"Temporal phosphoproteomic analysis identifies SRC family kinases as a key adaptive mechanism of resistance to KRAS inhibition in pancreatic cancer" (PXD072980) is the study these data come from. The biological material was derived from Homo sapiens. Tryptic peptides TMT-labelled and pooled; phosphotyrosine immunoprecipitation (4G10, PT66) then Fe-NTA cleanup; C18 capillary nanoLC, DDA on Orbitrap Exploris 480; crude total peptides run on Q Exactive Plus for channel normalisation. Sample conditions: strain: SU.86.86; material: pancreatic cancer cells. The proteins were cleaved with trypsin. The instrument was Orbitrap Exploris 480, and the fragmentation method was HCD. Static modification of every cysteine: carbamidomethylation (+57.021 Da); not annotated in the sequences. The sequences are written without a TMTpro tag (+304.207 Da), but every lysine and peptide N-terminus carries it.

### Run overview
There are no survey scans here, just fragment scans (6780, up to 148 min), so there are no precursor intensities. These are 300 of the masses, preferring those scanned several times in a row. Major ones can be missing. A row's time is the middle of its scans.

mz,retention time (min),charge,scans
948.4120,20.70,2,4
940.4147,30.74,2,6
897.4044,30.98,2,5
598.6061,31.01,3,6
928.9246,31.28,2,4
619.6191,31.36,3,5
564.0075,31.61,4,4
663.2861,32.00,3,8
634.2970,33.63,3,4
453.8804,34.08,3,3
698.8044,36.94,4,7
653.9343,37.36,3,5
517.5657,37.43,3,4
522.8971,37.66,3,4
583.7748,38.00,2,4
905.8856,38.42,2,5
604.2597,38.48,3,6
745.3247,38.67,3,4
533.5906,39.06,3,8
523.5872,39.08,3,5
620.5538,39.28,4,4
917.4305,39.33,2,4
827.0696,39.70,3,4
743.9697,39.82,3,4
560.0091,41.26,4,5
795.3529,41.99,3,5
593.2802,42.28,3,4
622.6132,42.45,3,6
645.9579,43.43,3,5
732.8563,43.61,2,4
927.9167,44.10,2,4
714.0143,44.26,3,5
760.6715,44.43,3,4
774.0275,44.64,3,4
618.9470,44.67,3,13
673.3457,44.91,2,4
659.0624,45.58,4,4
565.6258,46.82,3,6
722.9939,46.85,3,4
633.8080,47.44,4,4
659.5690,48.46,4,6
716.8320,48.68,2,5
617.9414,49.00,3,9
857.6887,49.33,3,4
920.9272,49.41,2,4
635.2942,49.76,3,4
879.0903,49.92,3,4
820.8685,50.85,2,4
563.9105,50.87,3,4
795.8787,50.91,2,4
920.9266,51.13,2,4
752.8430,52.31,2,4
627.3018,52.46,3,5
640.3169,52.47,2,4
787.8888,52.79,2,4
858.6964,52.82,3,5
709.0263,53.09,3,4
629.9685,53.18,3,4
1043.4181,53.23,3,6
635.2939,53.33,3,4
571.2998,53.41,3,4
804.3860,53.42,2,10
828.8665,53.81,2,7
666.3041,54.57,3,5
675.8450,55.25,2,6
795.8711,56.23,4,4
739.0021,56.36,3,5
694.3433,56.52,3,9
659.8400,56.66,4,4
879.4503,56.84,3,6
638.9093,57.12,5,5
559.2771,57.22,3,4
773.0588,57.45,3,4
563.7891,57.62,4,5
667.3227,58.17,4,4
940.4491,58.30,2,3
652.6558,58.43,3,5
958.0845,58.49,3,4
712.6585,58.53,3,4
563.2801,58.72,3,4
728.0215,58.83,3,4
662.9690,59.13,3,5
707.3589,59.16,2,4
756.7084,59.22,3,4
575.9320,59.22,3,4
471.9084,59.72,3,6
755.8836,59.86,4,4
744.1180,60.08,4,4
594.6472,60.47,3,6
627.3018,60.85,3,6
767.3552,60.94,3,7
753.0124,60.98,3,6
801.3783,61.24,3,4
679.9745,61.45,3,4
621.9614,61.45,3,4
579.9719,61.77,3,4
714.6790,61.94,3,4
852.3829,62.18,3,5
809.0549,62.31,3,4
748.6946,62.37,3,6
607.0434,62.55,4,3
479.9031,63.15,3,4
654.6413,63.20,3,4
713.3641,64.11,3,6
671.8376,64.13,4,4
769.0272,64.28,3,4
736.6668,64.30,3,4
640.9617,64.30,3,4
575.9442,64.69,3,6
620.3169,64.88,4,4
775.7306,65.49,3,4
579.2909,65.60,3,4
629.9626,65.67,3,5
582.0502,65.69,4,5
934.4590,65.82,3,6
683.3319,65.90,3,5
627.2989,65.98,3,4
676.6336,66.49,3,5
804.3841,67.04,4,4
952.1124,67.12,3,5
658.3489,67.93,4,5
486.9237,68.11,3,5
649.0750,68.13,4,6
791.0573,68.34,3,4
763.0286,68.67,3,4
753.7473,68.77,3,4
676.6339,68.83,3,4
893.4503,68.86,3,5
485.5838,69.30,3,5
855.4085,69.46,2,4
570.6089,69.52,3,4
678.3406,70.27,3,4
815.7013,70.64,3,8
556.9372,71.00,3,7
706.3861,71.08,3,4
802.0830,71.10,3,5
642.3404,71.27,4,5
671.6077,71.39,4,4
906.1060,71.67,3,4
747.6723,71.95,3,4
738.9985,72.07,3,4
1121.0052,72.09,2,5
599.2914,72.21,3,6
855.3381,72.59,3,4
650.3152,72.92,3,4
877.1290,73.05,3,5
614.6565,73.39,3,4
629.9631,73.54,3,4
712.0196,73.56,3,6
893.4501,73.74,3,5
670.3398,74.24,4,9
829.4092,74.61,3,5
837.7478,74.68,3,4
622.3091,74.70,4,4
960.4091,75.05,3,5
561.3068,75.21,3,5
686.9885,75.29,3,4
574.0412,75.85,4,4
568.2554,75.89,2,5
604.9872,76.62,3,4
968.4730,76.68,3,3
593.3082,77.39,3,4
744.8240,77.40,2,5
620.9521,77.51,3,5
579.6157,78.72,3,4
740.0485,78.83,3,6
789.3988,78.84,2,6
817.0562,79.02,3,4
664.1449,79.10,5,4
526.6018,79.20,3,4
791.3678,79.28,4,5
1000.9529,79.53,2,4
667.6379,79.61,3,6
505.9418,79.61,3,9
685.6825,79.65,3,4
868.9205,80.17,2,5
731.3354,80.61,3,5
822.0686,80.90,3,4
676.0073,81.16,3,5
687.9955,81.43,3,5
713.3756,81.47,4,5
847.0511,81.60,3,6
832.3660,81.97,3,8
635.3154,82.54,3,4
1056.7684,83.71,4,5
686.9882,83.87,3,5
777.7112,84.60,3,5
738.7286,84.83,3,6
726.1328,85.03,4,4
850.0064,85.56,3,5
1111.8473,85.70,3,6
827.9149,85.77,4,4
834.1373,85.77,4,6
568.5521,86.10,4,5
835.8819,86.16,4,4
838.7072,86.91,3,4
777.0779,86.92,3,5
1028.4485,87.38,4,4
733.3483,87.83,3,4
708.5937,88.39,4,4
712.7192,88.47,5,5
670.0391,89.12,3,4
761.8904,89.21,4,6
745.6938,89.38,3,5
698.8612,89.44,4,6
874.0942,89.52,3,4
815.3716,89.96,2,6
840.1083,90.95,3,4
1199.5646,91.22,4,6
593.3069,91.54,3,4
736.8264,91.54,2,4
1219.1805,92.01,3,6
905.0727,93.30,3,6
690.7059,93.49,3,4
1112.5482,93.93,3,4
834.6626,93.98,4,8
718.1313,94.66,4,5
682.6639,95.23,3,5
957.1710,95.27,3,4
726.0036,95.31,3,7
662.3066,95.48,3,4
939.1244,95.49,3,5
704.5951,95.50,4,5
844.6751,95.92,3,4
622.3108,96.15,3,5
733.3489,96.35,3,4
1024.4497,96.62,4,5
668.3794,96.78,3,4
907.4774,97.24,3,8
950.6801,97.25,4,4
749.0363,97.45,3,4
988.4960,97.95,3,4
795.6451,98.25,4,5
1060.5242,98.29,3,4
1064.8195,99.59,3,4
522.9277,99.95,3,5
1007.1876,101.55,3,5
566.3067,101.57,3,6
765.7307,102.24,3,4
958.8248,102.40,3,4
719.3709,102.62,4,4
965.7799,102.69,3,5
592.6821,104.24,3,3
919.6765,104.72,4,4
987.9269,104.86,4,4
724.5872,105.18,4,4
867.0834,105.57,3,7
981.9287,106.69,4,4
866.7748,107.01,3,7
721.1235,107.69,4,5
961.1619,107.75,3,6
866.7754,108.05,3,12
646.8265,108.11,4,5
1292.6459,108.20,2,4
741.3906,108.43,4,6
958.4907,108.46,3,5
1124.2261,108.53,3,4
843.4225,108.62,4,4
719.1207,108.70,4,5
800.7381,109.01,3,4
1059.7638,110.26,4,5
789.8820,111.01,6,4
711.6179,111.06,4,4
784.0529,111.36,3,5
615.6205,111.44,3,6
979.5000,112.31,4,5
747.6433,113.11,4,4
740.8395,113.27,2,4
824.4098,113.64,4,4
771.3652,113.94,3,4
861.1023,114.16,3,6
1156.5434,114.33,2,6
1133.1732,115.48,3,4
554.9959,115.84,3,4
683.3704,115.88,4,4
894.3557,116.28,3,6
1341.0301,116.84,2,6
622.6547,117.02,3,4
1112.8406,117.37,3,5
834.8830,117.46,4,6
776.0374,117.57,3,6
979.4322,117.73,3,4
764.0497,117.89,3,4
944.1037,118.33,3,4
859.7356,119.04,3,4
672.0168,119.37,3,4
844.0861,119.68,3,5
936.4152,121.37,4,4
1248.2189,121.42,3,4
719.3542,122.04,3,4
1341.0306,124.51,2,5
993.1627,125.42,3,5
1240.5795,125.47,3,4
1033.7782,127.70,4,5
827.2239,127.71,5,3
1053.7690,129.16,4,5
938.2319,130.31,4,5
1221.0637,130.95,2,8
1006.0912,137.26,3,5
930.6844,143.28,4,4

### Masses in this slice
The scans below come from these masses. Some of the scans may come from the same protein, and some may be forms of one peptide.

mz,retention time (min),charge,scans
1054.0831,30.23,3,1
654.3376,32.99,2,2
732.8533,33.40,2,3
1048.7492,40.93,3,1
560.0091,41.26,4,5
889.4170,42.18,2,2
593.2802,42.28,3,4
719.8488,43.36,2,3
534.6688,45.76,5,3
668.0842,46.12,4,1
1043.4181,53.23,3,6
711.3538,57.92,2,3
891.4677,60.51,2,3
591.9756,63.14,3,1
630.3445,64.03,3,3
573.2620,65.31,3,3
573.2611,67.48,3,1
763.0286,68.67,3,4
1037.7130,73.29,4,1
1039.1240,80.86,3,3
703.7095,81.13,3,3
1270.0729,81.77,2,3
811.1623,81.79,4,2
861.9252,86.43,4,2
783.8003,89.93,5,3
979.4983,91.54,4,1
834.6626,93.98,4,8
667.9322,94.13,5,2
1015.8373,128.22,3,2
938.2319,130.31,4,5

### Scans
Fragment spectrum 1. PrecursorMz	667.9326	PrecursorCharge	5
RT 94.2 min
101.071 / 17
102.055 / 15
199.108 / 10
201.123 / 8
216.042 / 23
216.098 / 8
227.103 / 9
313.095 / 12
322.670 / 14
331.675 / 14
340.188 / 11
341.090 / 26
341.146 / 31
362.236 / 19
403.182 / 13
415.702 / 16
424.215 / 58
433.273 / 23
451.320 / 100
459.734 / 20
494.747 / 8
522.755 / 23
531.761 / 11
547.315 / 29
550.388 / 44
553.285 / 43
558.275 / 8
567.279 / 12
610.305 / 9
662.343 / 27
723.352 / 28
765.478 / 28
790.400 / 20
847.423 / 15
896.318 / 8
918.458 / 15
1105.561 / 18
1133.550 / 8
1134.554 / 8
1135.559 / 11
Fragment ions:
mz,ion
451.320,y1 +K
550.388,y2 +V
765.478,y4 +SQ
1105.561,y6 +PY[Phospho]
553.285,y6 2+
610.305,y7 2+ +N
723.352,y9 2+ +PE
362.236,b1 +G
433.273,b2 +A
547.315,b3 +N
662.343,b4 +D
790.400,b5 +Q
847.423,b6 +G
918.458,b7 +A
1133.550,b10 +SGA
199.108,int PE-CO
201.123,int LS
216.098,int SQ
227.103,int PE
313.095,int PY[Phospho]-CO
340.188,int ELP
341.090,int PY[Phospho]
341.146,int PEN
403.182,int LSSD
101.071,imm Q
102.055,imm E
216.042,imm Y(ph)
1134.554,b10 13C
1135.559,b10 13C2
Assignment: GANDQGASGALSSDLELPENPY[Phospho]SQVK
Certainty: confident, 99%
Protein: Cingulin (CGN, Q9P2M7)

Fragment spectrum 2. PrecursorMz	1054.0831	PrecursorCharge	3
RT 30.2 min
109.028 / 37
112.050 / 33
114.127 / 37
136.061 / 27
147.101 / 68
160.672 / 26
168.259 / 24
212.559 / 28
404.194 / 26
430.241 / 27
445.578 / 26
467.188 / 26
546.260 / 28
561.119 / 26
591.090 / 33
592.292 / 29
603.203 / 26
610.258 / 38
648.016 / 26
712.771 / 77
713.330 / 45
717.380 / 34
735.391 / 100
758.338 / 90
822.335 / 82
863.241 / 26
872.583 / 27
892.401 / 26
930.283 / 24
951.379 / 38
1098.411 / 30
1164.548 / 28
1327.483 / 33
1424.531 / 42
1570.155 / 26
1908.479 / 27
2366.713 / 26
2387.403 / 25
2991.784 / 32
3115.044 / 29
Fragment ions:
mz,ion
610.258,y6
822.335,y8 +PD
951.379,y9 +E
1098.411,y10 +M[Oxidation]
1327.483,y12 +ND
1424.531,y13 +P
712.771,y13 2+
735.391,b4
546.260,y6-CH4SO
758.338,y8-CH4SO
467.188,y9-H2O 2+
717.380,b4-H2O
561.119,int SDY[Phospho]D
603.203,int PNDM[Oxidation]E
Assignment: QNSTPESDY[Phospho]DNTPNDM[Oxidation]EPDGM[Oxidation]GSSR
Certainty: likely, 65%
Alternative assignments: QNSTPES[Phospho]DYDNTPNDM[Oxidation]EPDGM[Oxidation]GSSR, unlikely, 15%; QNSTPESDYDNT[Phospho]PNDM[Oxidation]EPDGM[Oxidation]GSSR, unlikely, 10%
Too few site-determining ions to place the modification firmly.
Protein: ARF GTPase-activating protein GIT2 (GIT2, Q14161)

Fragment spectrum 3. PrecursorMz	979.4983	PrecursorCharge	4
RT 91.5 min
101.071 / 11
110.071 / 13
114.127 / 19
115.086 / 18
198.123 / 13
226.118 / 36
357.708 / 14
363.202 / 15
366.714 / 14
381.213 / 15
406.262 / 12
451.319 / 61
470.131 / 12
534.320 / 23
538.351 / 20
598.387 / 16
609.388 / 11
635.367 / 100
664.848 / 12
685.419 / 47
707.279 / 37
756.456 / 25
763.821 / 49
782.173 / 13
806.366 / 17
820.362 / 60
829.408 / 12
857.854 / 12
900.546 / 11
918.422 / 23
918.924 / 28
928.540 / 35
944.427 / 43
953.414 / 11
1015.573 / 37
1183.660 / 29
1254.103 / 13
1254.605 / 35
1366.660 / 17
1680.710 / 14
Fragment ions:
mz,ion
451.319,y1 +K
598.387,y2 +F
685.419,y3 +S
756.456,y4 +A
1254.103,y19 2+
1366.660,y21 2+ +PQ
406.262,b1 +T
534.320,b2 +Q
635.367,b3 +T
928.540,b6 +PPV
1015.573,b7 +S
1183.660,b9 +PA
900.546,a6
198.123,int PQ-CO
226.118,int PQ
381.213,int PPVS
101.071,imm Q
1254.605,y19 2+ 13C
Assignment: TQTPPVSPAPQPTEERLPSSPVY[Phospho]EDAASFK
Certainty: probable, 85%
Alternative assignments: something unlisted, unlikely, 15%
Protein: Src substrate cortactin (CTTN, Q14247)

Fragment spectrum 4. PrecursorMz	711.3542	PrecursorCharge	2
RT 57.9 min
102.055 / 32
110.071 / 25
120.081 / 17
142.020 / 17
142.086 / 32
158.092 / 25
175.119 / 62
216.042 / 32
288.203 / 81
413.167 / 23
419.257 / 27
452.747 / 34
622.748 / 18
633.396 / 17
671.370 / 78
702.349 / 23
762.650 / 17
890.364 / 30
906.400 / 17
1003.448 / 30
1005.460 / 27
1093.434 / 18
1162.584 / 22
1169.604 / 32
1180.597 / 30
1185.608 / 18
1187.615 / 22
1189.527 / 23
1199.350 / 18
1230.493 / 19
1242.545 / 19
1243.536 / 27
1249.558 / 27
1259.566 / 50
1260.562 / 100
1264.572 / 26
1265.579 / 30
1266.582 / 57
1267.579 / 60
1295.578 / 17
Fragment ions:
mz,ion
175.119,y1 +R
288.203,y2 +L
890.364,y6
1003.448,y7 +I
419.257,b1 +N
1005.460,b5
158.092,y1-NH3
702.349,precursor-H2O 2+
102.055,imm E
216.042,imm Y(ph)
Assignment: NITY[Phospho]EELR
Certainty: confident, 99%
Protein: OCIA domain-containing protein 1 (OCIAD1, Q9NX40)

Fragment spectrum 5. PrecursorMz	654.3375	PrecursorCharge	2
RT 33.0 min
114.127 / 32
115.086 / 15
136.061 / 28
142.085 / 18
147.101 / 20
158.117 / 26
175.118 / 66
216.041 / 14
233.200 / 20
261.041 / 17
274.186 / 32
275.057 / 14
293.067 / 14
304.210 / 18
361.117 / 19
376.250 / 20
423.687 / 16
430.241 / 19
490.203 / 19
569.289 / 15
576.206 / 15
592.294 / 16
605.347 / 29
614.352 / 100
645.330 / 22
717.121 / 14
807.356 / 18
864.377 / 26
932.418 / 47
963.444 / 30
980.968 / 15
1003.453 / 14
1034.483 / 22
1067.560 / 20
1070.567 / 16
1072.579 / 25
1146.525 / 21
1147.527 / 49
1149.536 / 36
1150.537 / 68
Fragment ions:
mz,ion
175.118,y1 +R
274.186,y2 +V
932.418,y8
376.250,b1 +A
807.356,b4 +STY[Phospho]
864.377,b5 +G
963.444,b6 +V
1034.483,b7 +A
605.347,precursor-H3PO4 2+
645.330,precursor-H2O 2+
216.041,imm Y(ph)
Assignment: ASTY[Phospho]GVAVR
Certainty: confident, 99%
Protein: Cingulin (CGN, Q9P2M7)

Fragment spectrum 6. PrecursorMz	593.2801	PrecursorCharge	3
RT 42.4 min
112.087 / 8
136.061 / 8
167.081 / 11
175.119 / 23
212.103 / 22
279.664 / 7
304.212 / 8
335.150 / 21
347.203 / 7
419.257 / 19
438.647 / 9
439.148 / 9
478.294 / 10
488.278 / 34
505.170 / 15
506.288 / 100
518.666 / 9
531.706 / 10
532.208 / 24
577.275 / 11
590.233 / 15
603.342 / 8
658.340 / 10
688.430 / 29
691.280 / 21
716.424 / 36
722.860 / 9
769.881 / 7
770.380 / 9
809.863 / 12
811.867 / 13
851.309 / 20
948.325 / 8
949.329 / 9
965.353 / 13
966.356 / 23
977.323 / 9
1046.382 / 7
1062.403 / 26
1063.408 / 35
Fragment ions:
mz,ion
175.119,y1 +R
347.203,y3 +AT
590.233,y4 +Y[Phospho]
691.280,y5 +T
851.309,y6 +C
965.353,y7 +N
1062.403,y8 +P
531.706,y8 2+
419.257,b1 +N
506.288,b2 +S
603.342,b3 +P
716.424,b4 +L
948.325,y7-NH3
488.278,b2-H2O
478.294,a2
688.430,a4
212.103,int PN
112.087,imm R-NH3
949.329,y7-NH3 13C
Assignment: NSPLPNCTY[Phospho]ATR
Certainty: confident, 99%
Protein: Tight junction-associated protein 1 (TJAP1, Q5JTD0)

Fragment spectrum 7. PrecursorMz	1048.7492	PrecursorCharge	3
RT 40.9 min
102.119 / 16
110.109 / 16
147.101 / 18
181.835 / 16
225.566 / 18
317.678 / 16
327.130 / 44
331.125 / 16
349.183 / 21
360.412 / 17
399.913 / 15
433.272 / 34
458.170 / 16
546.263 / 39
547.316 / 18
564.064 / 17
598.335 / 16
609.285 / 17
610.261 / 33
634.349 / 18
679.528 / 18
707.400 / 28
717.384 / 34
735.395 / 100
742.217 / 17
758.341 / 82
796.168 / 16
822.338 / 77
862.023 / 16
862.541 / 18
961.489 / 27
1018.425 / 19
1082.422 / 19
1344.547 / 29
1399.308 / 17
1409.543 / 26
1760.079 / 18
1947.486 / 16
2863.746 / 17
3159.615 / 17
Fragment ions:
mz,ion
349.183,y3 +SSR
610.261,y6 +GM[Oxidation]G
822.338,y8 +PD
1082.422,y10 +ME
433.272,b1 +Q
547.316,b2 +N
634.349,b3 +S
735.395,b4 +T
961.489,b6 +PE
546.263,y6-CH4SO
758.341,y8-CH4SO
1018.425,y10-CH4SO
1344.547,y13-CH4SO
717.384,b4-H2O
707.400,a4
327.130,int PND
331.125,int DNT
458.170,int PNDM
Assignment: QNSTPESDY[Phospho]DNTPNDMEPDGM[Oxidation]GSSR
Certainty: likely, 75%
Alternative assignments: QNSTPESDYDNT[Phospho]PNDMEPDGM[Oxidation]GSSR, unlikely, 5%; QNSTPES[Phospho]DYDNTPNDMEPDGM[Oxidation]GSSR, unlikely, 5%
Too few site-determining ions to place the modification firmly.
Protein: ARF GTPase-activating protein GIT2 (GIT2, Q14161)

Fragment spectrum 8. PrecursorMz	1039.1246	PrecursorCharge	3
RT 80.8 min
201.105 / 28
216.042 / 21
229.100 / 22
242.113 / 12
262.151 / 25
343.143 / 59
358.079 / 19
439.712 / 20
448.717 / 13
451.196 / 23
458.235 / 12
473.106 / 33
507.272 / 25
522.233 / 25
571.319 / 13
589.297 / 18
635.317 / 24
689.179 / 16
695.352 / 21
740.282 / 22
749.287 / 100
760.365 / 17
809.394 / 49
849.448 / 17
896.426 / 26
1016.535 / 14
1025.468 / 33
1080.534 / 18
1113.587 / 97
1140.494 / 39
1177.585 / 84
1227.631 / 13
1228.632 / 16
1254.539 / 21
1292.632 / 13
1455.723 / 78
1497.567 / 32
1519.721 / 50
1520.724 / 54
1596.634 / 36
Fragment ions:
mz,ion
451.196,y3 +M[Oxidation]ER
522.233,y4 +A
635.317,y5 +L
849.448,y7 +TL
1080.534,y10 +GSS
1177.585,y11 +P
589.297,y11 2+
1519.721,y14 +PMN
760.365,y14 2+
507.272,b2 +SD
695.352,b4 +ST
809.394,b5 +N
896.426,b6 +S
1025.468,b7 +E
1140.494,b8 +D
1254.539,b9 +N
1497.567,b10 +Y[Phospho]
1596.634,b11 +V
458.235,y4-CH4SO
571.319,y5-CH4SO
1016.535,y10-CH4SO
1113.587,y11-CH4SO
1227.631,y12-CH4SO
1455.723,y14-CH4SO
201.105,int PM-CO
229.100,int PM
242.113,int PGS
343.143,int PMN
358.079,int NY[Phospho]
473.106,int DNY[Phospho]
216.042,imm Y(ph)
1228.632,y12-CH4SO 13C
1520.724,y14 13C
Assignment: SDSTNSEDNY[Phospho]VPMNPGSSTLLAM[Oxidation]ER
Certainty: confident, 99%
Protein: GRB2-associated-binding protein 2 (GAB2, Q9UQC2)

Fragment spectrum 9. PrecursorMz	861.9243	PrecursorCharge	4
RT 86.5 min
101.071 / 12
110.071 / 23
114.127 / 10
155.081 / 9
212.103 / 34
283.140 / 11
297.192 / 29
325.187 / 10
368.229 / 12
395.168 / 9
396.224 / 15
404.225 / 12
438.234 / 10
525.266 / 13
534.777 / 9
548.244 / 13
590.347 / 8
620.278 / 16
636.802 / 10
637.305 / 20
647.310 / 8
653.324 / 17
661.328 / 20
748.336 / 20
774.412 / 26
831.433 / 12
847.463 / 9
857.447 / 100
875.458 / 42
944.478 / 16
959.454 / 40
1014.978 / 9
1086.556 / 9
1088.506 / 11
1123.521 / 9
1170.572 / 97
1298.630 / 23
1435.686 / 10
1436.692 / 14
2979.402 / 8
Fragment ions:
mz,ion
404.225,y3 +TQR
647.310,y5 +NE
857.447,y7 +PL
944.478,y8 +S
1170.572,y10 +PE
1298.630,y11 +Q
1435.686,y12 +H
959.454,y17 2+
1123.521,y20 2+ +AEQ
548.244,b1 +Y[Phospho]
661.328,b2 +I
774.412,b3 +L
875.458,b4 +T
1086.556,b7 +PGG
1014.978,y18-NH3 2+
847.463,a4
155.081,int PG
212.103,int PGG
283.140,int QPG
325.187,int PLN
395.168,int EHQ
396.224,int PGGLA
525.266,int PGGLAE
620.278,int PGQAEH
101.071,imm Q
110.071,imm H
1436.692,y12 13C
Assignment: Y[Phospho]ILTPGGLAEQPGQAEHQPESPLNETQR
Certainty: confident, 99%
Protein: Tyrosine-protein kinase receptor TYRO3 (TYRO3, Q06418)

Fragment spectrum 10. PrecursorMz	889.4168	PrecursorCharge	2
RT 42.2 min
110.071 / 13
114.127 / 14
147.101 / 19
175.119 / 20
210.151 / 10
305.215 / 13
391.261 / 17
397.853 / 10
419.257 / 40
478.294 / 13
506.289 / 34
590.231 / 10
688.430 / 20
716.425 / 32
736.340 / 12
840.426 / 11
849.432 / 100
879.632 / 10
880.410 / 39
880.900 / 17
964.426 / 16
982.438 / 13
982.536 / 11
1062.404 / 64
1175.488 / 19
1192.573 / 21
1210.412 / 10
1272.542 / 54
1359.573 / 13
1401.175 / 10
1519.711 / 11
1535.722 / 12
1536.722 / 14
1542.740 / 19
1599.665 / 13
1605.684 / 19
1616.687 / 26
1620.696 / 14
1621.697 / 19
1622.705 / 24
Same neutral mass as scan 6, at another charge and at about the same time. Recurring here: that scan's b1, b2, b4, y1, y4 and y8.
Fragment ions:
mz,ion
175.119,y1 +R
590.231,y4 +Y[Phospho]AT
1062.404,y8
1175.488,y9 +L
1272.542,y10 +P
1359.573,y11 +S
419.257,b1 +N
506.289,b2 +S
716.425,b4 +PL
391.261,a1
478.294,a2
688.430,a4
840.426,precursor-H3PO4 2+
880.410,precursor-H2O 2+
880.900,precursor-NH3 2+
305.215,whole tag
Assignment: NSPLPNCTY[Phospho]ATR
Certainty: confident, 99%
Protein: Tight junction-associated protein 1 (TJAP1, Q5JTD0)

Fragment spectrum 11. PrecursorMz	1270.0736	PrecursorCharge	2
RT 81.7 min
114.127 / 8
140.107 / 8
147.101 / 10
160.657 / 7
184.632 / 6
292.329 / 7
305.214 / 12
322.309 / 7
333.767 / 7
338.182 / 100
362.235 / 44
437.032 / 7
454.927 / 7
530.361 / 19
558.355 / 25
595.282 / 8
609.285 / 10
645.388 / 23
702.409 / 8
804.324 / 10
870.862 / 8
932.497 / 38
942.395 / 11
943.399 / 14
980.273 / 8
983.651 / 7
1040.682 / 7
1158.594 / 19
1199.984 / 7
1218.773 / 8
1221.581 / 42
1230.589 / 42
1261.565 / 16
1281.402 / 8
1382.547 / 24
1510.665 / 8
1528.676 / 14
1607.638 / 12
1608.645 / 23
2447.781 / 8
Fragment ions:
mz,ion
338.182,y2 +YR
595.282,y5 +AAD
942.395,y8 +SME
1607.638,y13
804.324,y13 2+
362.235,b1 +G
558.355,b3 +PV
645.388,b4 +S
702.409,b5 +G
932.497,b7 +TE
1158.594,b9 +PE
530.361,a3
1261.565,precursor-NH3 2+
305.214,whole tag
1608.645,y13 13C
Assignment: GPVSGTEPEPVY[Phospho]SMEAADYR
Certainty: probable, 90%
Protein: Src substrate cortactin (CTTN, Q14247)

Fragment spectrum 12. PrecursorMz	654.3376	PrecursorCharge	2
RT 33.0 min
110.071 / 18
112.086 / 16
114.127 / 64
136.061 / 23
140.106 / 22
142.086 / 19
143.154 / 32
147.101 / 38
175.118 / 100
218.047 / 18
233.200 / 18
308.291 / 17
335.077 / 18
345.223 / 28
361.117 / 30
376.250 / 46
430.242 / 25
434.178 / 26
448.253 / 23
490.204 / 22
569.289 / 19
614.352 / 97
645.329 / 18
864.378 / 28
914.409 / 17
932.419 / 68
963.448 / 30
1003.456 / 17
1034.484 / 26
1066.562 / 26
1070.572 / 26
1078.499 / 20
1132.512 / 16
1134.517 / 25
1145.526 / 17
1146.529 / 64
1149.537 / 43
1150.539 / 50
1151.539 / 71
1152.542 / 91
The same precursor as scan 5 and at about the same time. Shared peaks include that scan's b1, b5, b6, b7, y1 and y8.
Fragment ions:
mz,ion
175.118,y1 +R
345.223,y3 +AV
932.419,y8
376.250,b1 +A
864.378,b5
963.448,b6 +V
1034.484,b7 +A
914.409,y8-H2O
645.329,precursor-H2O 2+
112.086,imm R-NH3
Assignment: ASTY[Phospho]GVAVR
Certainty: confident, 99%
Protein: Cingulin (CGN, Q9P2M7)

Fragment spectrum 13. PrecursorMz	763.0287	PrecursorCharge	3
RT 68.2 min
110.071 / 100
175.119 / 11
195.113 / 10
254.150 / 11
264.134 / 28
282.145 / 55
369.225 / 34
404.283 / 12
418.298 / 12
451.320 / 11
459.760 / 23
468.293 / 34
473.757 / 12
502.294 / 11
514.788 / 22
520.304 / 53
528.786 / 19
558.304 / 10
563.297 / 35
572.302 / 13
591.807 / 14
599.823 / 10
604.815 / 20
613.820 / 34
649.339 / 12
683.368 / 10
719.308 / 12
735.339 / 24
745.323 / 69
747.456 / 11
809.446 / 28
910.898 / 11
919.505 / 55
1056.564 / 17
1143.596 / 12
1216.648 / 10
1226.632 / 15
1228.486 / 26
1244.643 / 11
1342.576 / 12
Fragment ions:
mz,ion
175.119,y1 +R
369.225,y3 +PP
468.293,y4 +V
1228.486,y10
404.283,b1 +V
809.446,b5
473.757,b6 2+ +H
110.071,imm H
Assignment: VFSNGHLGSEEY[Phospho]DVPPR
Certainty: probable, 90%
Protein: E3 ubiquitin-protein ligase CBL-B (CBLB, Q13191)

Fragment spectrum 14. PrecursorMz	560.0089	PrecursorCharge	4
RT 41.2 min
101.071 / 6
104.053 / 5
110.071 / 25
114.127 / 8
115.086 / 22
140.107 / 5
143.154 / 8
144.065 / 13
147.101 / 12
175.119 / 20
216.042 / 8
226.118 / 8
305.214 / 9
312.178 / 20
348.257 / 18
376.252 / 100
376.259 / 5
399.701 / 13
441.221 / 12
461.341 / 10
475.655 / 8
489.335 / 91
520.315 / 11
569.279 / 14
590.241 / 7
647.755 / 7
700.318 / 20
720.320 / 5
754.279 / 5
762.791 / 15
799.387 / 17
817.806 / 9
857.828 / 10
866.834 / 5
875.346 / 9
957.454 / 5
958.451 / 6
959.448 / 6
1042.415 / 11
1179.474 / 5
Fragment ions:
mz,ion
175.119,y1 +R
312.178,y2 +H
441.221,y3 +E
569.279,y4 +Q
700.318,y5 +M
799.387,y6 +V
1042.415,y7 +Y[Phospho]
1179.474,y8 +H
590.241,y8 2+
647.755,y9 2+ +D
376.252,b1 +A
489.335,b2 +L
817.806,y12-NH3 2+
348.257,a1
461.341,a2
226.118,int PQ
101.071,imm Q
104.053,imm M
110.071,imm H
216.042,imm Y(ph)
305.214,whole tag
Assignment: ALPQNDDHY[Phospho]VMQEHR
Certainty: confident, 99%
Protein: Activated CDC42 kinase 1 (TNK2, Q07912)

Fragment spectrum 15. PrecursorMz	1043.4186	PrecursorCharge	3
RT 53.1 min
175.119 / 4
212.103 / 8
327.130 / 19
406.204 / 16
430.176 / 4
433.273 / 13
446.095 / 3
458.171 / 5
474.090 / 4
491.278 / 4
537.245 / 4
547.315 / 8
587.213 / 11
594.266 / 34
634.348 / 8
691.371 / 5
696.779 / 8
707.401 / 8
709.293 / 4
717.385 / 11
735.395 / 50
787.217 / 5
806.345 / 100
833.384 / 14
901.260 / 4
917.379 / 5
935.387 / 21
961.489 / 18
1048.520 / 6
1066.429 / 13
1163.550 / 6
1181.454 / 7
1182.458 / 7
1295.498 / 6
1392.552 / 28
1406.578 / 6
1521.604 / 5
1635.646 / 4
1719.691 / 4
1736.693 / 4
Fragment ions:
mz,ion
175.119,y1 +R
406.204,y4 +GSS
537.245,y5 +M
594.266,y6 +G
709.293,y7 +D
806.345,y8 +P
935.387,y9 +E
1066.429,y10 +M
1181.454,y11 +D
1295.498,y12 +N
1392.552,y13 +P
696.779,y13 2+
433.273,b1 +Q
547.315,b2 +N
634.348,b3 +S
735.395,b4 +T
961.489,b6 +PE
1048.520,b7 +S
1163.550,b8 +D
1406.578,b9 +Y[Phospho]
1521.604,b10 +D
1635.646,b11 +N
1736.693,b12 +T
917.379,y9-H2O
717.385,b4-H2O
707.401,a4
212.103,int PN
327.130,int PND
446.095,int SDY[Phospho]
458.171,int PNDM
474.090,int DY[Phospho]D
587.213,int PNDME
787.217,int PESDY[Phospho]D
1182.458,y11 13C
Assignment: QNSTPESDY[Phospho]DNTPNDMEPDGMGSSR
Certainty: confident, 99%
Protein: ARF GTPase-activating protein GIT2 (GIT2, Q14161)

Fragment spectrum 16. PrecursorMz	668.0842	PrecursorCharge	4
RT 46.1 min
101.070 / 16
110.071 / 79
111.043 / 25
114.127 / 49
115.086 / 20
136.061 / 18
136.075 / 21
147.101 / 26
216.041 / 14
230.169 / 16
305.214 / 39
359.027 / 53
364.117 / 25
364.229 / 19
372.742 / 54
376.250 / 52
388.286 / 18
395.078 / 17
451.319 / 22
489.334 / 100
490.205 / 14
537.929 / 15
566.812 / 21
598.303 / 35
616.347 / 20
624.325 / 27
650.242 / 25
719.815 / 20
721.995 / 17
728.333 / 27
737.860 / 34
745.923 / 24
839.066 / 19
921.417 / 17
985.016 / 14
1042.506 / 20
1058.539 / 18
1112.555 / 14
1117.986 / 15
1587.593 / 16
Fragment ions:
mz,ion
451.319,y1 +K
372.742,y3 2+ +HR
566.812,y6 2+ +MQE
616.347,y7 2+ +V
737.860,y8 2+ +Y[Phospho]
537.929,y9 3+ +H
921.417,y11 2+ +DD
376.250,b1 +A
489.334,b2 +L
1058.539,b7
598.303,b8 2+ +H
719.815,b9 2+ +Y[Phospho]
364.229,y3-NH3 2+
101.070,imm Q
110.071,imm H
136.075,imm Y
216.041,imm Y(ph)
305.214,whole tag
Assignment: ALPQNDDHY[Phospho]VMQEHRK
Certainty: confident, 99%
Protein: Activated CDC42 kinase 1 (TNK2, Q07912)

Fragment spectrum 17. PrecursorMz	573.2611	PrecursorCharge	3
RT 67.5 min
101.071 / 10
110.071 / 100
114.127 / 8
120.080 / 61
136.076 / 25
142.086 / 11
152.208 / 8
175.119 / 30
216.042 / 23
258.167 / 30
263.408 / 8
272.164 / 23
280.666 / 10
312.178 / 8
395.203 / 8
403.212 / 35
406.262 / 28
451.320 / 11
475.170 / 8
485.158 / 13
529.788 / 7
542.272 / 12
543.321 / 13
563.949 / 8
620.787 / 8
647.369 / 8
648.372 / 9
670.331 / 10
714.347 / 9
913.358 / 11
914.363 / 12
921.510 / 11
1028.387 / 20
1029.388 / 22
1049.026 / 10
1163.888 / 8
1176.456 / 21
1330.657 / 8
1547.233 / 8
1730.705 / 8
Fragment ions:
mz,ion
175.119,y1 +R
395.203,y3 +GY
542.272,y4 +F
670.331,y5 +Q
913.358,y6 +Y[Phospho]
1028.387,y7 +D
406.262,b1 +T
543.321,b2 +H
272.164,b2 2+
403.212,b4 2+ +FD
101.071,imm Q
110.071,imm H
120.080,imm F
136.076,imm Y
216.042,imm Y(ph)
914.363,y6 13C
1029.388,y7 13C
Assignment: THFDY[Phospho]QFGYR
Certainty: confident, 99%
Protein: La-related protein 1 (LARP1, Q6PKG0)

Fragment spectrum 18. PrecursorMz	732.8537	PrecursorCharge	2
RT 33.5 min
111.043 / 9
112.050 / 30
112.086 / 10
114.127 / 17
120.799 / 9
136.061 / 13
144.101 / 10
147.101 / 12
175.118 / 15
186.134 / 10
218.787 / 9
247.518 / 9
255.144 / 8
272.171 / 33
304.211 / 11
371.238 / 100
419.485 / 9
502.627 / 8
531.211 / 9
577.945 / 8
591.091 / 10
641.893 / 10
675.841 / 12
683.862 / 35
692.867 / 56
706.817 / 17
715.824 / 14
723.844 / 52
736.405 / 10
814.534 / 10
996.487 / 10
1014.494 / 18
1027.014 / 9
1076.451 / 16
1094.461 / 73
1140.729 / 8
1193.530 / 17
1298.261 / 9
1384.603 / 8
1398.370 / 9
Fragment ions:
mz,ion
175.118,y1 +R
272.171,y2 +P
371.238,y3 +V
1094.461,b8
1193.530,b9 +V
255.144,y2-NH3
1076.451,b8-H2O
723.844,precursor-H2O 2+
112.086,imm R-NH3
Assignment: SCGPSEDGVPR
Certainty: likely, 70%
Alternative assignments: SCGPSEGDVPR, unlikely, 5%; something unlisted, unlikely, 25%
The order of two neighbouring residues is in doubt.
Protein: Inositol 1,4,5-triphosphate receptor associated 1 (IRAG1, Q9Y6F6), if the peptide is right

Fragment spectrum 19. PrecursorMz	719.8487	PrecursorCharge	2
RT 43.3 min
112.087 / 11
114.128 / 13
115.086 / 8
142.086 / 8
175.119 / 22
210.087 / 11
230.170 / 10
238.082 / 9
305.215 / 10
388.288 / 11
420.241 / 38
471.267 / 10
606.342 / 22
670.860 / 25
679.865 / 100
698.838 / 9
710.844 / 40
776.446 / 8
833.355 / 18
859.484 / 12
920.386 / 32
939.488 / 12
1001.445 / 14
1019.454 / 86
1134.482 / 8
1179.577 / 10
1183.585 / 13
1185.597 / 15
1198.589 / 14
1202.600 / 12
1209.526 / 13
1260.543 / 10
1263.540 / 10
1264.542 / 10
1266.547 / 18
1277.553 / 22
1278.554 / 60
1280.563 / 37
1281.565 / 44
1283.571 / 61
Fragment ions:
mz,ion
175.119,y1 +R
833.355,y7
920.386,y8 +S
1019.454,y9 +V
420.241,b1 +D
606.342,b3 +VS
776.446,b5 +LG
1001.445,y9-H2O
859.484,b6-H2O
670.860,precursor-H3PO4 2+
710.844,precursor-H2O 2+
112.087,imm R-NH3
305.215,whole tag
Assignment: DVSLGTY[Phospho]GSR
Certainty: confident, 99%
Protein: 182 kDa tankyrase-1-binding protein (TNKS1BP1, Q9C0C2)

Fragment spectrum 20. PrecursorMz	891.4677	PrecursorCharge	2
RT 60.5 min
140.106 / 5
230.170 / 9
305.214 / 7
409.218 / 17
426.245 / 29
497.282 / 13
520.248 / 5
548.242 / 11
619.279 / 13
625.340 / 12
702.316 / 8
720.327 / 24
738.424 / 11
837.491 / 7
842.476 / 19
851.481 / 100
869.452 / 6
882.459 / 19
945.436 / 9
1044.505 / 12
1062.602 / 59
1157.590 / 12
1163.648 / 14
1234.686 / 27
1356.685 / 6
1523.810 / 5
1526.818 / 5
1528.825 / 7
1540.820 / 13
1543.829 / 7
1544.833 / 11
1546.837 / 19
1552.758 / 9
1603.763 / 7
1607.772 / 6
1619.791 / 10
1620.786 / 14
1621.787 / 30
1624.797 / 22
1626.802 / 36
Fragment ions:
mz,ion
426.245,y4
497.282,y5 +A
625.340,y6 +Q
738.424,y7 +I
837.491,y8 +V
1062.602,y10 +PQ
1163.648,y11 +T
1234.686,y12 +A
548.242,b1 +Y[Phospho]
619.279,b2 +A
720.327,b3 +T
945.436,b5 +PQ
1044.505,b6 +V
1157.590,b7 +I
1356.685,b9 +QA
409.218,y4-NH3
702.316,b3-H2O
520.248,a1
842.476,precursor-H3PO4 2+
882.459,precursor-H2O 2+
305.214,whole tag
Assignment: Y[Phospho]ATPQVIQAPGPR
Certainty: confident, 99%
Protein: Activated CDC42 kinase 1 (TNK2, Q07912)

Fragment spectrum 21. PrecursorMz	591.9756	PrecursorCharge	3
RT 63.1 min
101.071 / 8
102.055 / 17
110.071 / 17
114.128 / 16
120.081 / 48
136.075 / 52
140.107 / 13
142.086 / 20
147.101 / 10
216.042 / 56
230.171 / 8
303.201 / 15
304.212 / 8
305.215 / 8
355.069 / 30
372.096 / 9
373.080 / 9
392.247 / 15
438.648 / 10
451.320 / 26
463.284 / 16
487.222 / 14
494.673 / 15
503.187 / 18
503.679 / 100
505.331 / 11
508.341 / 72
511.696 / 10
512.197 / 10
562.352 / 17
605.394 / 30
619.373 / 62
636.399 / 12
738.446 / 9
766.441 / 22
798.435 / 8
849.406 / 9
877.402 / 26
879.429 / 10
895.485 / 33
Fragment ions:
mz,ion
451.320,y1 +K
508.341,y2 +G
636.399,y3 +Q
879.429,y4 +Y[Phospho]
392.247,b1 +S
463.284,b2 +A
562.352,b3 +V
619.373,b4 +G
766.441,b5 +F
895.485,b6 +E
738.446,a5
355.069,int EY[Phospho]-H2O
372.096,int Y[Phospho]Q
373.080,int EY[Phospho]
101.071,imm Q
102.055,imm E
120.081,imm F
136.075,imm Y
216.042,imm Y(ph)
305.215,whole tag
Assignment: SAVGFEY[Phospho]QGK
Certainty: confident, 99%
Protein: Src substrate cortactin (CTTN, Q14247)

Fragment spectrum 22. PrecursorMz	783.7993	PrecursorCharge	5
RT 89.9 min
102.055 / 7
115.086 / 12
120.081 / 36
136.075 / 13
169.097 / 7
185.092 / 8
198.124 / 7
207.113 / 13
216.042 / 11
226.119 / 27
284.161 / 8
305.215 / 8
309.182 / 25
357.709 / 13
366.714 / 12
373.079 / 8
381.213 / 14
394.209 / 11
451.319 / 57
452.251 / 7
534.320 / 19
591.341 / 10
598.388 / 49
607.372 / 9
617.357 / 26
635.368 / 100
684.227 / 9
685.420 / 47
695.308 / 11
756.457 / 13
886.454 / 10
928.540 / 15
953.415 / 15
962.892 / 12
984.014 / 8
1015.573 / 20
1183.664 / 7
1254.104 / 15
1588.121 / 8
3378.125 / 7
The same neutral mass as scan 3, in a different charge state, but 2 min earlier. Recurring here: that scan's b6, b7, b9, y1, y2, y3, y4 and y19 2+.
Fragment ions:
mz,ion
451.319,y1 +K
598.388,y2 +F
685.420,y3 +S
756.457,y4 +A
1254.104,y19 2+
534.320,b2 +TQ
635.368,b3 +T
928.540,b6 +PPV
1015.573,b7 +S
1183.664,b9 +PA
617.357,b3-H2O
607.372,a3
169.097,int PA
185.092,int SP
198.124,int PQ-CO
226.119,int PQ
284.161,int PVS
373.079,int Y[Phospho]E
381.213,int PPVS
394.209,int PAPQ
452.251,int PVSPA
684.227,int PVY[Phospho]ED
102.055,imm E
120.081,imm F
136.075,imm Y
216.042,imm Y(ph)
305.215,whole tag
Assignment: TQTPPVSPAPQPTEERLPSSPVY[Phospho]EDAASFK
Certainty: likely, 65%
Alternative assignments: TQTPPVSPAPQPTEERLPSS[Phospho]PVYEDAASFK, unlikely, 20%; something unlisted, unlikely, 15%
Too few site-determining ions to place the modification firmly.
Protein: Src substrate cortactin (CTTN, Q14247), if the peptide is right

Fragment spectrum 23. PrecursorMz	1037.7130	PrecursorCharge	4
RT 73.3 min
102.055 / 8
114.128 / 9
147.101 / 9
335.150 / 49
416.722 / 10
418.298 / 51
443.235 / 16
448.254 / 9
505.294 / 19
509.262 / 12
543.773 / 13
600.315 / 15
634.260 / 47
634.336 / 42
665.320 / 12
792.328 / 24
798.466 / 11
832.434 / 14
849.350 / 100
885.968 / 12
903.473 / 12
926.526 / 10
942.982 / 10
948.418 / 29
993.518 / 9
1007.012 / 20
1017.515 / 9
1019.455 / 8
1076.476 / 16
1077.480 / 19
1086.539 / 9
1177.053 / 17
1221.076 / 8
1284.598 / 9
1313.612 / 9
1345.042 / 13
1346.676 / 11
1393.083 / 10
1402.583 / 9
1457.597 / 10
Fragment ions:
mz,ion
335.150,y2 +CR
634.260,y5 +PSD
792.328,y7 +GT
849.350,y8 +G
948.418,y9 +V
1019.455,y10 +A
1076.476,y11 +G
1345.042,y27 2+
505.294,b2 +AE
634.336,b3 +E
832.434,b5 +PT
903.473,b6 +A
1017.515,b8 +GG
1346.676,b11 +SLE
942.982,b16 2+
1007.012,b17 2+ +Q
1177.053,b19 2+ +PY[Phospho]
1284.598,b22 2+ +SGA
1457.597,y29-NH3 2+
1086.539,b9-H2O
102.055,imm E
1077.480,y11 13C
Assignment: AEEPTAGGSLELPGRDQPY[Phospho]SGAGDGSGMGAVGGTPSDCR
Certainty: probable, 85%
Alternative assignments: something unlisted, unlikely, 15%
Protein: Tyrosine-protein kinase receptor TYRO3 (TYRO3, Q06418)

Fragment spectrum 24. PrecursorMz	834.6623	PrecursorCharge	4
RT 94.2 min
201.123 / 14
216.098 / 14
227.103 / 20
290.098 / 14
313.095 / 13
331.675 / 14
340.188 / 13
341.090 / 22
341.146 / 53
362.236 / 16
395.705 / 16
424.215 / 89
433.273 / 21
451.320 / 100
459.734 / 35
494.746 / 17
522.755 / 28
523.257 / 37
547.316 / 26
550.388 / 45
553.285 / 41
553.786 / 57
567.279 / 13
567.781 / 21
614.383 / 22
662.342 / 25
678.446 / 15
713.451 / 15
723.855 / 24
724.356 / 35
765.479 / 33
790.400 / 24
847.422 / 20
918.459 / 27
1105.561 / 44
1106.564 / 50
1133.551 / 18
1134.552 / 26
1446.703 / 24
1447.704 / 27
The same neutral mass as scan 1, in a different charge state and at about the same time. Recurring here: scan 1's b6, b7, b10, y1, y2, y4, y6 and y6 2+.
Fragment ions:
mz,ion
451.320,y1 +K
550.388,y2 +V
678.446,y3 +Q
765.479,y4 +S
1105.561,y6 +PY[Phospho]
553.285,y6 2+
362.236,b1 +G
433.273,b2 +A
547.316,b3 +N
662.342,b4 +D
790.400,b5 +Q
847.422,b6 +G
918.459,b7 +A
1133.551,b10 +SGA
216.098,int GAS
290.098,int SSD
340.188,int ELP
341.146,int PEN
1106.564,y6 13C
Assignment: GANDQGASGALSSDLELPENPY[Phospho]SQVK
Certainty: confident, 99%
Protein: Cingulin (CGN, Q9P2M7)

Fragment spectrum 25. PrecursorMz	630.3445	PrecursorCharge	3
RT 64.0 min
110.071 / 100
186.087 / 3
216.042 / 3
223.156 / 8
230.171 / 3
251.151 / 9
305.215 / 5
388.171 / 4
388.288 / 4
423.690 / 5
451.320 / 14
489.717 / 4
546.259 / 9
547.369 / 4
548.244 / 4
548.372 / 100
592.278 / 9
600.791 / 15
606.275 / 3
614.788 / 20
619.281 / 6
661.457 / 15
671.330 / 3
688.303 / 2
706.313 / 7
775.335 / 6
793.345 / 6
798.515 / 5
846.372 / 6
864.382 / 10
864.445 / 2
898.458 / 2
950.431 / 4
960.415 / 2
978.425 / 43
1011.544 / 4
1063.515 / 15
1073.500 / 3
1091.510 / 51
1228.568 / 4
Fragment ions:
mz,ion
451.320,y1 +K
548.372,y2 +P
661.457,y3 +L
798.515,y4 +H
548.244,b1 +Y[Phospho]
619.281,b2 +A
706.313,b3 +S
793.345,b4 +S
864.382,b5 +A
978.425,b6 +N
1091.510,b7 +L
1228.568,b8 +H
614.788,b8 2+
671.330,b9 2+ +L
688.303,b3-H2O
775.335,b4-H2O
846.372,b5-H2O
960.415,b6-H2O
1073.500,b7-H2O
606.275,b8-NH3 2+
950.431,a6
1063.515,a7
186.087,int AN
223.156,int LH-CO
251.151,int LH
110.071,imm H
216.042,imm Y(ph)
305.215,whole tag
Assignment: Y[Phospho]ASSANLHLPK
Certainty: confident, 99%
Protein: Alpha-1-antiproteinase (SERPINA1, P34955, Bos taurus), a common contaminant

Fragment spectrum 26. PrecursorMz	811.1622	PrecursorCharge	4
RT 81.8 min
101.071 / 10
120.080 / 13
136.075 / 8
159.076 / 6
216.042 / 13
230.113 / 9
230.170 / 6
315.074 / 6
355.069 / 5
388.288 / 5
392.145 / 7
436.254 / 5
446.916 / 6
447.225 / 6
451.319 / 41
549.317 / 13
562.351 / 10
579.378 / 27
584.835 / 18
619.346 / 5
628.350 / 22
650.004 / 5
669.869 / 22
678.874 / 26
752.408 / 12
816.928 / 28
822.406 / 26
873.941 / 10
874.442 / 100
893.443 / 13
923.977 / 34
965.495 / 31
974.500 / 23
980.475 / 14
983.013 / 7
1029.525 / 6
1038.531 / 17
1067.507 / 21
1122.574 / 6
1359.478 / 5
Fragment ions:
mz,ion
451.319,y1 +K
579.378,y2 +Q
822.406,y3 +Y[Phospho]
893.443,y4 +A
447.225,y4 2+
980.475,y5 +S
1067.507,y6 +S
436.254,b1 +M
549.317,b4 2+ +DKN
584.835,b5 2+ +A
628.350,b6 2+ +S
678.874,b7 2+ +T
752.408,b8 2+ +F
816.928,b9 2+ +E
874.442,b10 2+ +D
923.977,b11 2+ +V
974.500,b12 2+ +T
1038.531,b13 2+ +Q
562.351,y2-NH3
619.346,b6-H2O 2+
669.869,b7-H2O 2+
965.495,b12-H2O 2+
1029.525,b13-H2O 2+
1122.574,b15-H2O 2+
159.076,int AS
230.113,int TQ
315.074,int AY[Phospho]
392.145,int FED
101.071,imm Q
120.080,imm F
136.075,imm Y
216.042,imm Y(ph)
Assignment: MDKNASTFEDVTQVSSAY[Phospho]QK
Certainty: confident, 99%
Protein: Src substrate cortactin (CTTN, Q14247)

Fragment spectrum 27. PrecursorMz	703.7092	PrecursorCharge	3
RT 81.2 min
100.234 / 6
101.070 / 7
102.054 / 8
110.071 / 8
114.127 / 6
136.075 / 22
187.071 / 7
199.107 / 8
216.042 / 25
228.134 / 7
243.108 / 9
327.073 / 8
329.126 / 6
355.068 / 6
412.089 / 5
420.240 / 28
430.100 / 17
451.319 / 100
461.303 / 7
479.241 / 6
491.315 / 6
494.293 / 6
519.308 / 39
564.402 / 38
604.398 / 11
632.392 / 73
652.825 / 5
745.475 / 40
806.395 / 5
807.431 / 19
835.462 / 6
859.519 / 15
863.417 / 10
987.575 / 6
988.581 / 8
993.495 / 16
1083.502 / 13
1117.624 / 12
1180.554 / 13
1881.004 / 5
Fragment ions:
mz,ion
451.319,y1 +K
564.402,y2 +I
807.431,y3 +Y[Phospho]
993.495,y5 +GE
420.240,b1 +D
519.308,b2 +V
632.392,b3 +I
745.475,b4 +I
859.519,b5 +N
987.575,b6 +Q
491.315,a2
604.398,a3
187.071,int EG
228.134,int IN
243.108,int NQ
412.089,int GEY[Phospho]-H2O
430.100,int GEY[Phospho]
101.070,imm Q
102.054,imm E
136.075,imm Y
216.042,imm Y(ph)
Assignment: DVIINQEGEY[Phospho]IK
Certainty: confident, 99%
Protein: Echinoderm microtubule-associated protein-like 4 (EML4, Q9HC35)

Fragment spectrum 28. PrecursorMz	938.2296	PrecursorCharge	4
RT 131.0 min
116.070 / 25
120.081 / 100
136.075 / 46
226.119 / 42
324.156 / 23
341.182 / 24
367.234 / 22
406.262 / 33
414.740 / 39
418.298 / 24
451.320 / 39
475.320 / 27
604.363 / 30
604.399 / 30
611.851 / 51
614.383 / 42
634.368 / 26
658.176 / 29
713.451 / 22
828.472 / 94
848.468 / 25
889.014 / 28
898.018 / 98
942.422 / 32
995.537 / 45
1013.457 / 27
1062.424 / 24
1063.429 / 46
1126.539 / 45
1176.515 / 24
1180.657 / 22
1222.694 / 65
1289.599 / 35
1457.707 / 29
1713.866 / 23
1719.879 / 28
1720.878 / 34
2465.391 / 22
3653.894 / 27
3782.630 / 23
Fragment ions:
mz,ion
634.368,y6
828.472,y8 +PP
414.740,y8 2+
1222.694,y12
611.851,y12 2+
406.262,b1 +T
1063.429,b6
1176.515,b7 +L
1289.599,b8 +L
475.320,a2
658.176,int PSDY[Phospho]D
120.081,imm F
136.075,imm Y
Assignment: TPSDY[Phospho]DLLIPPLGEDAFDALPPSLPPPPPPAR
Certainty: possible, 60%
Alternative assignments: something unlisted, possible, 40%
Protein: E3 ubiquitin-protein ligase CBL-B (CBLB, Q13191), if the peptide is right

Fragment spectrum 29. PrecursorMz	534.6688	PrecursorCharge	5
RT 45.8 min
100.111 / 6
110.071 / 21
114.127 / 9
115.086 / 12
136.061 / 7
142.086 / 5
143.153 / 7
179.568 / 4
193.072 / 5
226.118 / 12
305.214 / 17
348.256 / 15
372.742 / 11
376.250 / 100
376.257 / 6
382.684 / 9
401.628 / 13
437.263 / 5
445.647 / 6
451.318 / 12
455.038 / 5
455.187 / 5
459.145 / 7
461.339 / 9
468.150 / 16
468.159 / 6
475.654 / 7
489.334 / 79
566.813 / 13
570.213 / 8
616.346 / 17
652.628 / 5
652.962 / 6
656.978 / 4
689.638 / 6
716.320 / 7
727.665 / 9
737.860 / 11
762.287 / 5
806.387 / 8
Same neutral mass as scan 16, in a different charge state and at about the same time. Shared peaks include scan 16's b1, b2, y1, y3 2+, y6 2+, y7 2+ and y8 2+.
Fragment ions:
mz,ion
451.318,y1 +K
372.742,y3 2+ +HR
437.263,y4 2+ +E
566.813,y6 2+ +MQ
616.346,y7 2+ +V
737.860,y8 2+ +Y[Phospho]
806.387,y9 2+ +H
652.628,y12 3+ +NDD
727.665,y14 3+ +PQ
376.250,b1 +A
489.334,b2 +L
348.256,a1
461.339,a2
226.118,int PQ
455.187,int PQND
570.213,int PQNDD
110.071,imm H
305.214,whole tag
652.962,y12 3+ 13C
Assignment: ALPQNDDHY[Phospho]VMQEHRK
Certainty: confident, 99%
Protein: Activated CDC42 kinase 1 (TNK2, Q07912)

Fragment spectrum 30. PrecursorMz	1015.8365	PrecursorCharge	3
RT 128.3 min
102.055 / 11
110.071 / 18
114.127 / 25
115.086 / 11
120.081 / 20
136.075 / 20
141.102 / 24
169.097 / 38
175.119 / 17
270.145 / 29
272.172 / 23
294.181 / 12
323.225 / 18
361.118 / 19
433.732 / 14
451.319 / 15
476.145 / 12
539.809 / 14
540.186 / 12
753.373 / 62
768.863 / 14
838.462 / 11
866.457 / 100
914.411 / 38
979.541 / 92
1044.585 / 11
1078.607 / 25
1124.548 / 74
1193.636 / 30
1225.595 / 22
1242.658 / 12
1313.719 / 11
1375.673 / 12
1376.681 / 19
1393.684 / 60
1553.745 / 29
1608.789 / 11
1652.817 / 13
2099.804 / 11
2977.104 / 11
Fragment ions:
mz,ion
175.119,y1 +R
272.172,y2 +P
914.411,y7
1124.548,y9 +PL
1225.595,y10 +T
1393.684,y12 +PA
753.373,b4
866.457,b5 +L
979.541,b6 +L
1078.607,b7 +V
1193.636,b8 +D
1553.745,b11 +NMD
1652.817,b12 +V
1375.673,y12-H2O
838.462,a5
141.102,int PA-CO
169.097,int PA
270.145,int PAT
361.118,int DNM
476.145,int DNMD
102.055,imm E
120.081,imm F
136.075,imm Y
1376.681,y12-H2O 13C
Assignment: EFGDLLVDNMDVPATPLSAY[Phospho]QIPR
Certainty: confident, 99%
Protein: GRB2-associated-binding protein 2 (GAB2, Q9UQC2)

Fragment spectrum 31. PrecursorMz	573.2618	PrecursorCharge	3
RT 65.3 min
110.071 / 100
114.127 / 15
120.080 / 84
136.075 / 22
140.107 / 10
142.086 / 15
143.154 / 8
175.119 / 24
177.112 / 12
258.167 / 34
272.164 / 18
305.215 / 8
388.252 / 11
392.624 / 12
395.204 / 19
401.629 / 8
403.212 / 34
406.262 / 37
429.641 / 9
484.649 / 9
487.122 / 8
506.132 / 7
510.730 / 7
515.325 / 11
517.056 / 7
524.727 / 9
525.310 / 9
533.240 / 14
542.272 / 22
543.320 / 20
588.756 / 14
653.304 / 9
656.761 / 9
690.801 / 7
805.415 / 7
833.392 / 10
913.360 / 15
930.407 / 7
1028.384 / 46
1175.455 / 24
Same precursor as scan 17, but 2 min earlier. Recurring here: scan 17's b2, b2 2+, b4 2+, y1, y3, y4, y6 and y7.
Fragment ions:
mz,ion
175.119,y1 +R
395.204,y3 +GY
542.272,y4 +F
913.360,y6 +Y[Phospho]Q
1028.384,y7 +D
1175.455,y8 +F
656.761,y9 2+ +H
406.262,b1 +T
543.320,b2 +H
272.164,b2 2+
805.415,b4 +FD
403.212,b4 2+
524.727,b5 2+ +Y[Phospho]
588.756,b6 2+ +Q
690.801,b8 2+ +FG
653.304,y5-NH3
525.310,b2-H2O
515.325,a2
487.122,int DY[Phospho]Q
506.132,int FDY[Phospho]
110.071,imm H
120.080,imm F
136.075,imm Y
305.215,whole tag
Assignment: THFDY[Phospho]QFGYR
Certainty: confident, 99%
Protein: La-related protein 1 (LARP1, Q6PKG0)

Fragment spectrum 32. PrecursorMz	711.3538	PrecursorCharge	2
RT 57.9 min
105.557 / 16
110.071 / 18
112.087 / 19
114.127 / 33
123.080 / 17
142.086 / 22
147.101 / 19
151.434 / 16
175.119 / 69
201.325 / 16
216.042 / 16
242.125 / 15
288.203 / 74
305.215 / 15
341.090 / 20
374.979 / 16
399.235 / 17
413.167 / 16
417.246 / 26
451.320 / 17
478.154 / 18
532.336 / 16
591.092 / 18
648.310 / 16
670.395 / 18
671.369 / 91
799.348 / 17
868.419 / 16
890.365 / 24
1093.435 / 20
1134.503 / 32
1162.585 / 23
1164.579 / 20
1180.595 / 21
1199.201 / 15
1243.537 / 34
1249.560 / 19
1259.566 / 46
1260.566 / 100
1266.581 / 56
Same precursor as scan 4 and at about the same time. Shared peaks include that scan's y1, y2 and y6.
Fragment ions:
mz,ion
175.119,y1 +R
288.203,y2 +L
417.246,y3 +E
890.365,y6 +TY[Phospho]E
532.336,b2 +NI
1134.503,b6
399.235,y3-H2O
112.087,imm R-NH3
216.042,imm Y(ph)
305.215,whole tag
Assignment: NITY[Phospho]EELR
Certainty: probable, 95%
Protein: OCIA domain-containing protein 1 (OCIAD1, Q9NX40)

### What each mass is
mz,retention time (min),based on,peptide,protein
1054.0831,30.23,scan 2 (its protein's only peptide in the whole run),QNSTPESDY[Phospho]DNTPNDM[Oxidation]EPDGM[Oxidation]GSSR (site uncertain),GIT2 (rests on one peptide)
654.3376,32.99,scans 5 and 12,ASTY[Phospho]GVAVR,CGN
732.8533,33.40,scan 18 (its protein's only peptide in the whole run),SCGPSEDGVPR (uncertain),"IRAG1, if the peptide is right (rests on one peptide)"
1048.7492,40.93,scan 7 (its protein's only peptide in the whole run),QNSTPESDY[Phospho]DNTPNDMEPDGM[Oxidation]GSSR (site uncertain),GIT2 (rests on one peptide)
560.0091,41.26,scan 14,ALPQNDDHY[Phospho]VMQEHR,TNK2
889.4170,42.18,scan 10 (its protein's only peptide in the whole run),NSPLPNCTY[Phospho]ATR,TJAP1 (rests on one peptide)
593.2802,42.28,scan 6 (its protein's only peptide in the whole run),NSPLPNCTY[Phospho]ATR,TJAP1 (rests on one peptide)
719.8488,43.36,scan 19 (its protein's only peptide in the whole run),DVSLGTY[Phospho]GSR,TNKS1BP1 (rests on one peptide)
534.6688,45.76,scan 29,ALPQNDDHY[Phospho]VMQEHRK,TNK2
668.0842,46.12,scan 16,ALPQNDDHY[Phospho]VMQEHRK,TNK2
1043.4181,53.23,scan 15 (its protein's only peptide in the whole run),QNSTPESDY[Phospho]DNTPNDMEPDGMGSSR,GIT2 (rests on one peptide)
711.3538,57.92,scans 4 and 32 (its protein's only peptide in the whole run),NITY[Phospho]EELR,OCIAD1 (rests on one peptide)
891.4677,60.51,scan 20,Y[Phospho]ATPQVIQAPGPR,TNK2
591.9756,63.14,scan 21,SAVGFEY[Phospho]QGK,CTTN
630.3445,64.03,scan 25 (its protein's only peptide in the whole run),Y[Phospho]ASSANLHLPK,"SERPINA1 of Bos taurus, a contaminant (rests on one peptide)"
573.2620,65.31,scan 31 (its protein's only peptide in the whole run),THFDY[Phospho]QFGYR,LARP1 (rests on one peptide)
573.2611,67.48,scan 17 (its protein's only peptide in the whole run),THFDY[Phospho]QFGYR,LARP1 (rests on one peptide)
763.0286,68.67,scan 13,VFSNGHLGSEEY[Phospho]DVPPR,CBLB
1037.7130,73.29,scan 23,AEEPTAGGSLELPGRDQPY[Phospho]SGAGDGSGMGAVGGTPSDCR,TYRO3
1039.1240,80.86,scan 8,SDSTNSEDNY[Phospho]VPMNPGSSTLLAM[Oxidation]ER,GAB2
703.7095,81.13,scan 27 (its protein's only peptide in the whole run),DVIINQEGEY[Phospho]IK,EML4 (rests on one peptide)
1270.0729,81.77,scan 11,GPVSGTEPEPVY[Phospho]SMEAADYR,CTTN
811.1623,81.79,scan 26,MDKNASTFEDVTQVSSAY[Phospho]QK,CTTN
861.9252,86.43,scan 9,Y[Phospho]ILTPGGLAEQPGQAEHQPESPLNETQR,TYRO3
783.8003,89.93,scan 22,TQTPPVSPAPQPTEERLPSSPVY[Phospho]EDAASFK (uncertain),"CTTN, if the peptide is right"
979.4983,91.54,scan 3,TQTPPVSPAPQPTEERLPSSPVY[Phospho]EDAASFK,CTTN
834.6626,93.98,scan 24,GANDQGASGALSSDLELPENPY[Phospho]SQVK,CGN
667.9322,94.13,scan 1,GANDQGASGALSSDLELPENPY[Phospho]SQVK,CGN
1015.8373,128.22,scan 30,EFGDLLVDNMDVPATPLSAY[Phospho]QIPR,GAB2
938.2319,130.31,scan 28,TPSDY[Phospho]DLLIPPLGEDAFDALPPSLPPPPPPAR (uncertain),"CBLB, if the peptide is right"

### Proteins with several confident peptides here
- Scans 1, 5, 12 and 24: 2 peptides of Cingulin (CGN, Q9P2M7). These scans cover residues 48-56 and 84-109 of its 1203 residues.
- Scans 3, 11, 21 and 26: 4 peptides of Src substrate cortactin (CTTN, Q14247). These scans cover residues 135-144, 317-336, 399-428 and 435-454 of its 550 residues. Scan 22 may belong here too.
- Scans 8 and 30: 2 peptides of GRB2-associated-binding protein 2 (GAB2, Q9UQC2). These scans cover residues 305-328 and 443-467 of its 676 residues.
- Scans 9 and 23: 2 peptides of Tyrosine-protein kinase receptor TYRO3 (TYRO3, Q06418). These scans cover residues 810-876 of its 890 residues.
- Scans 14, 16, 20 and 29: 3 peptides of Activated CDC42 kinase 1 (TNK2, Q07912). These scans cover residues 276-291 and 827-839 of its 1038 residues.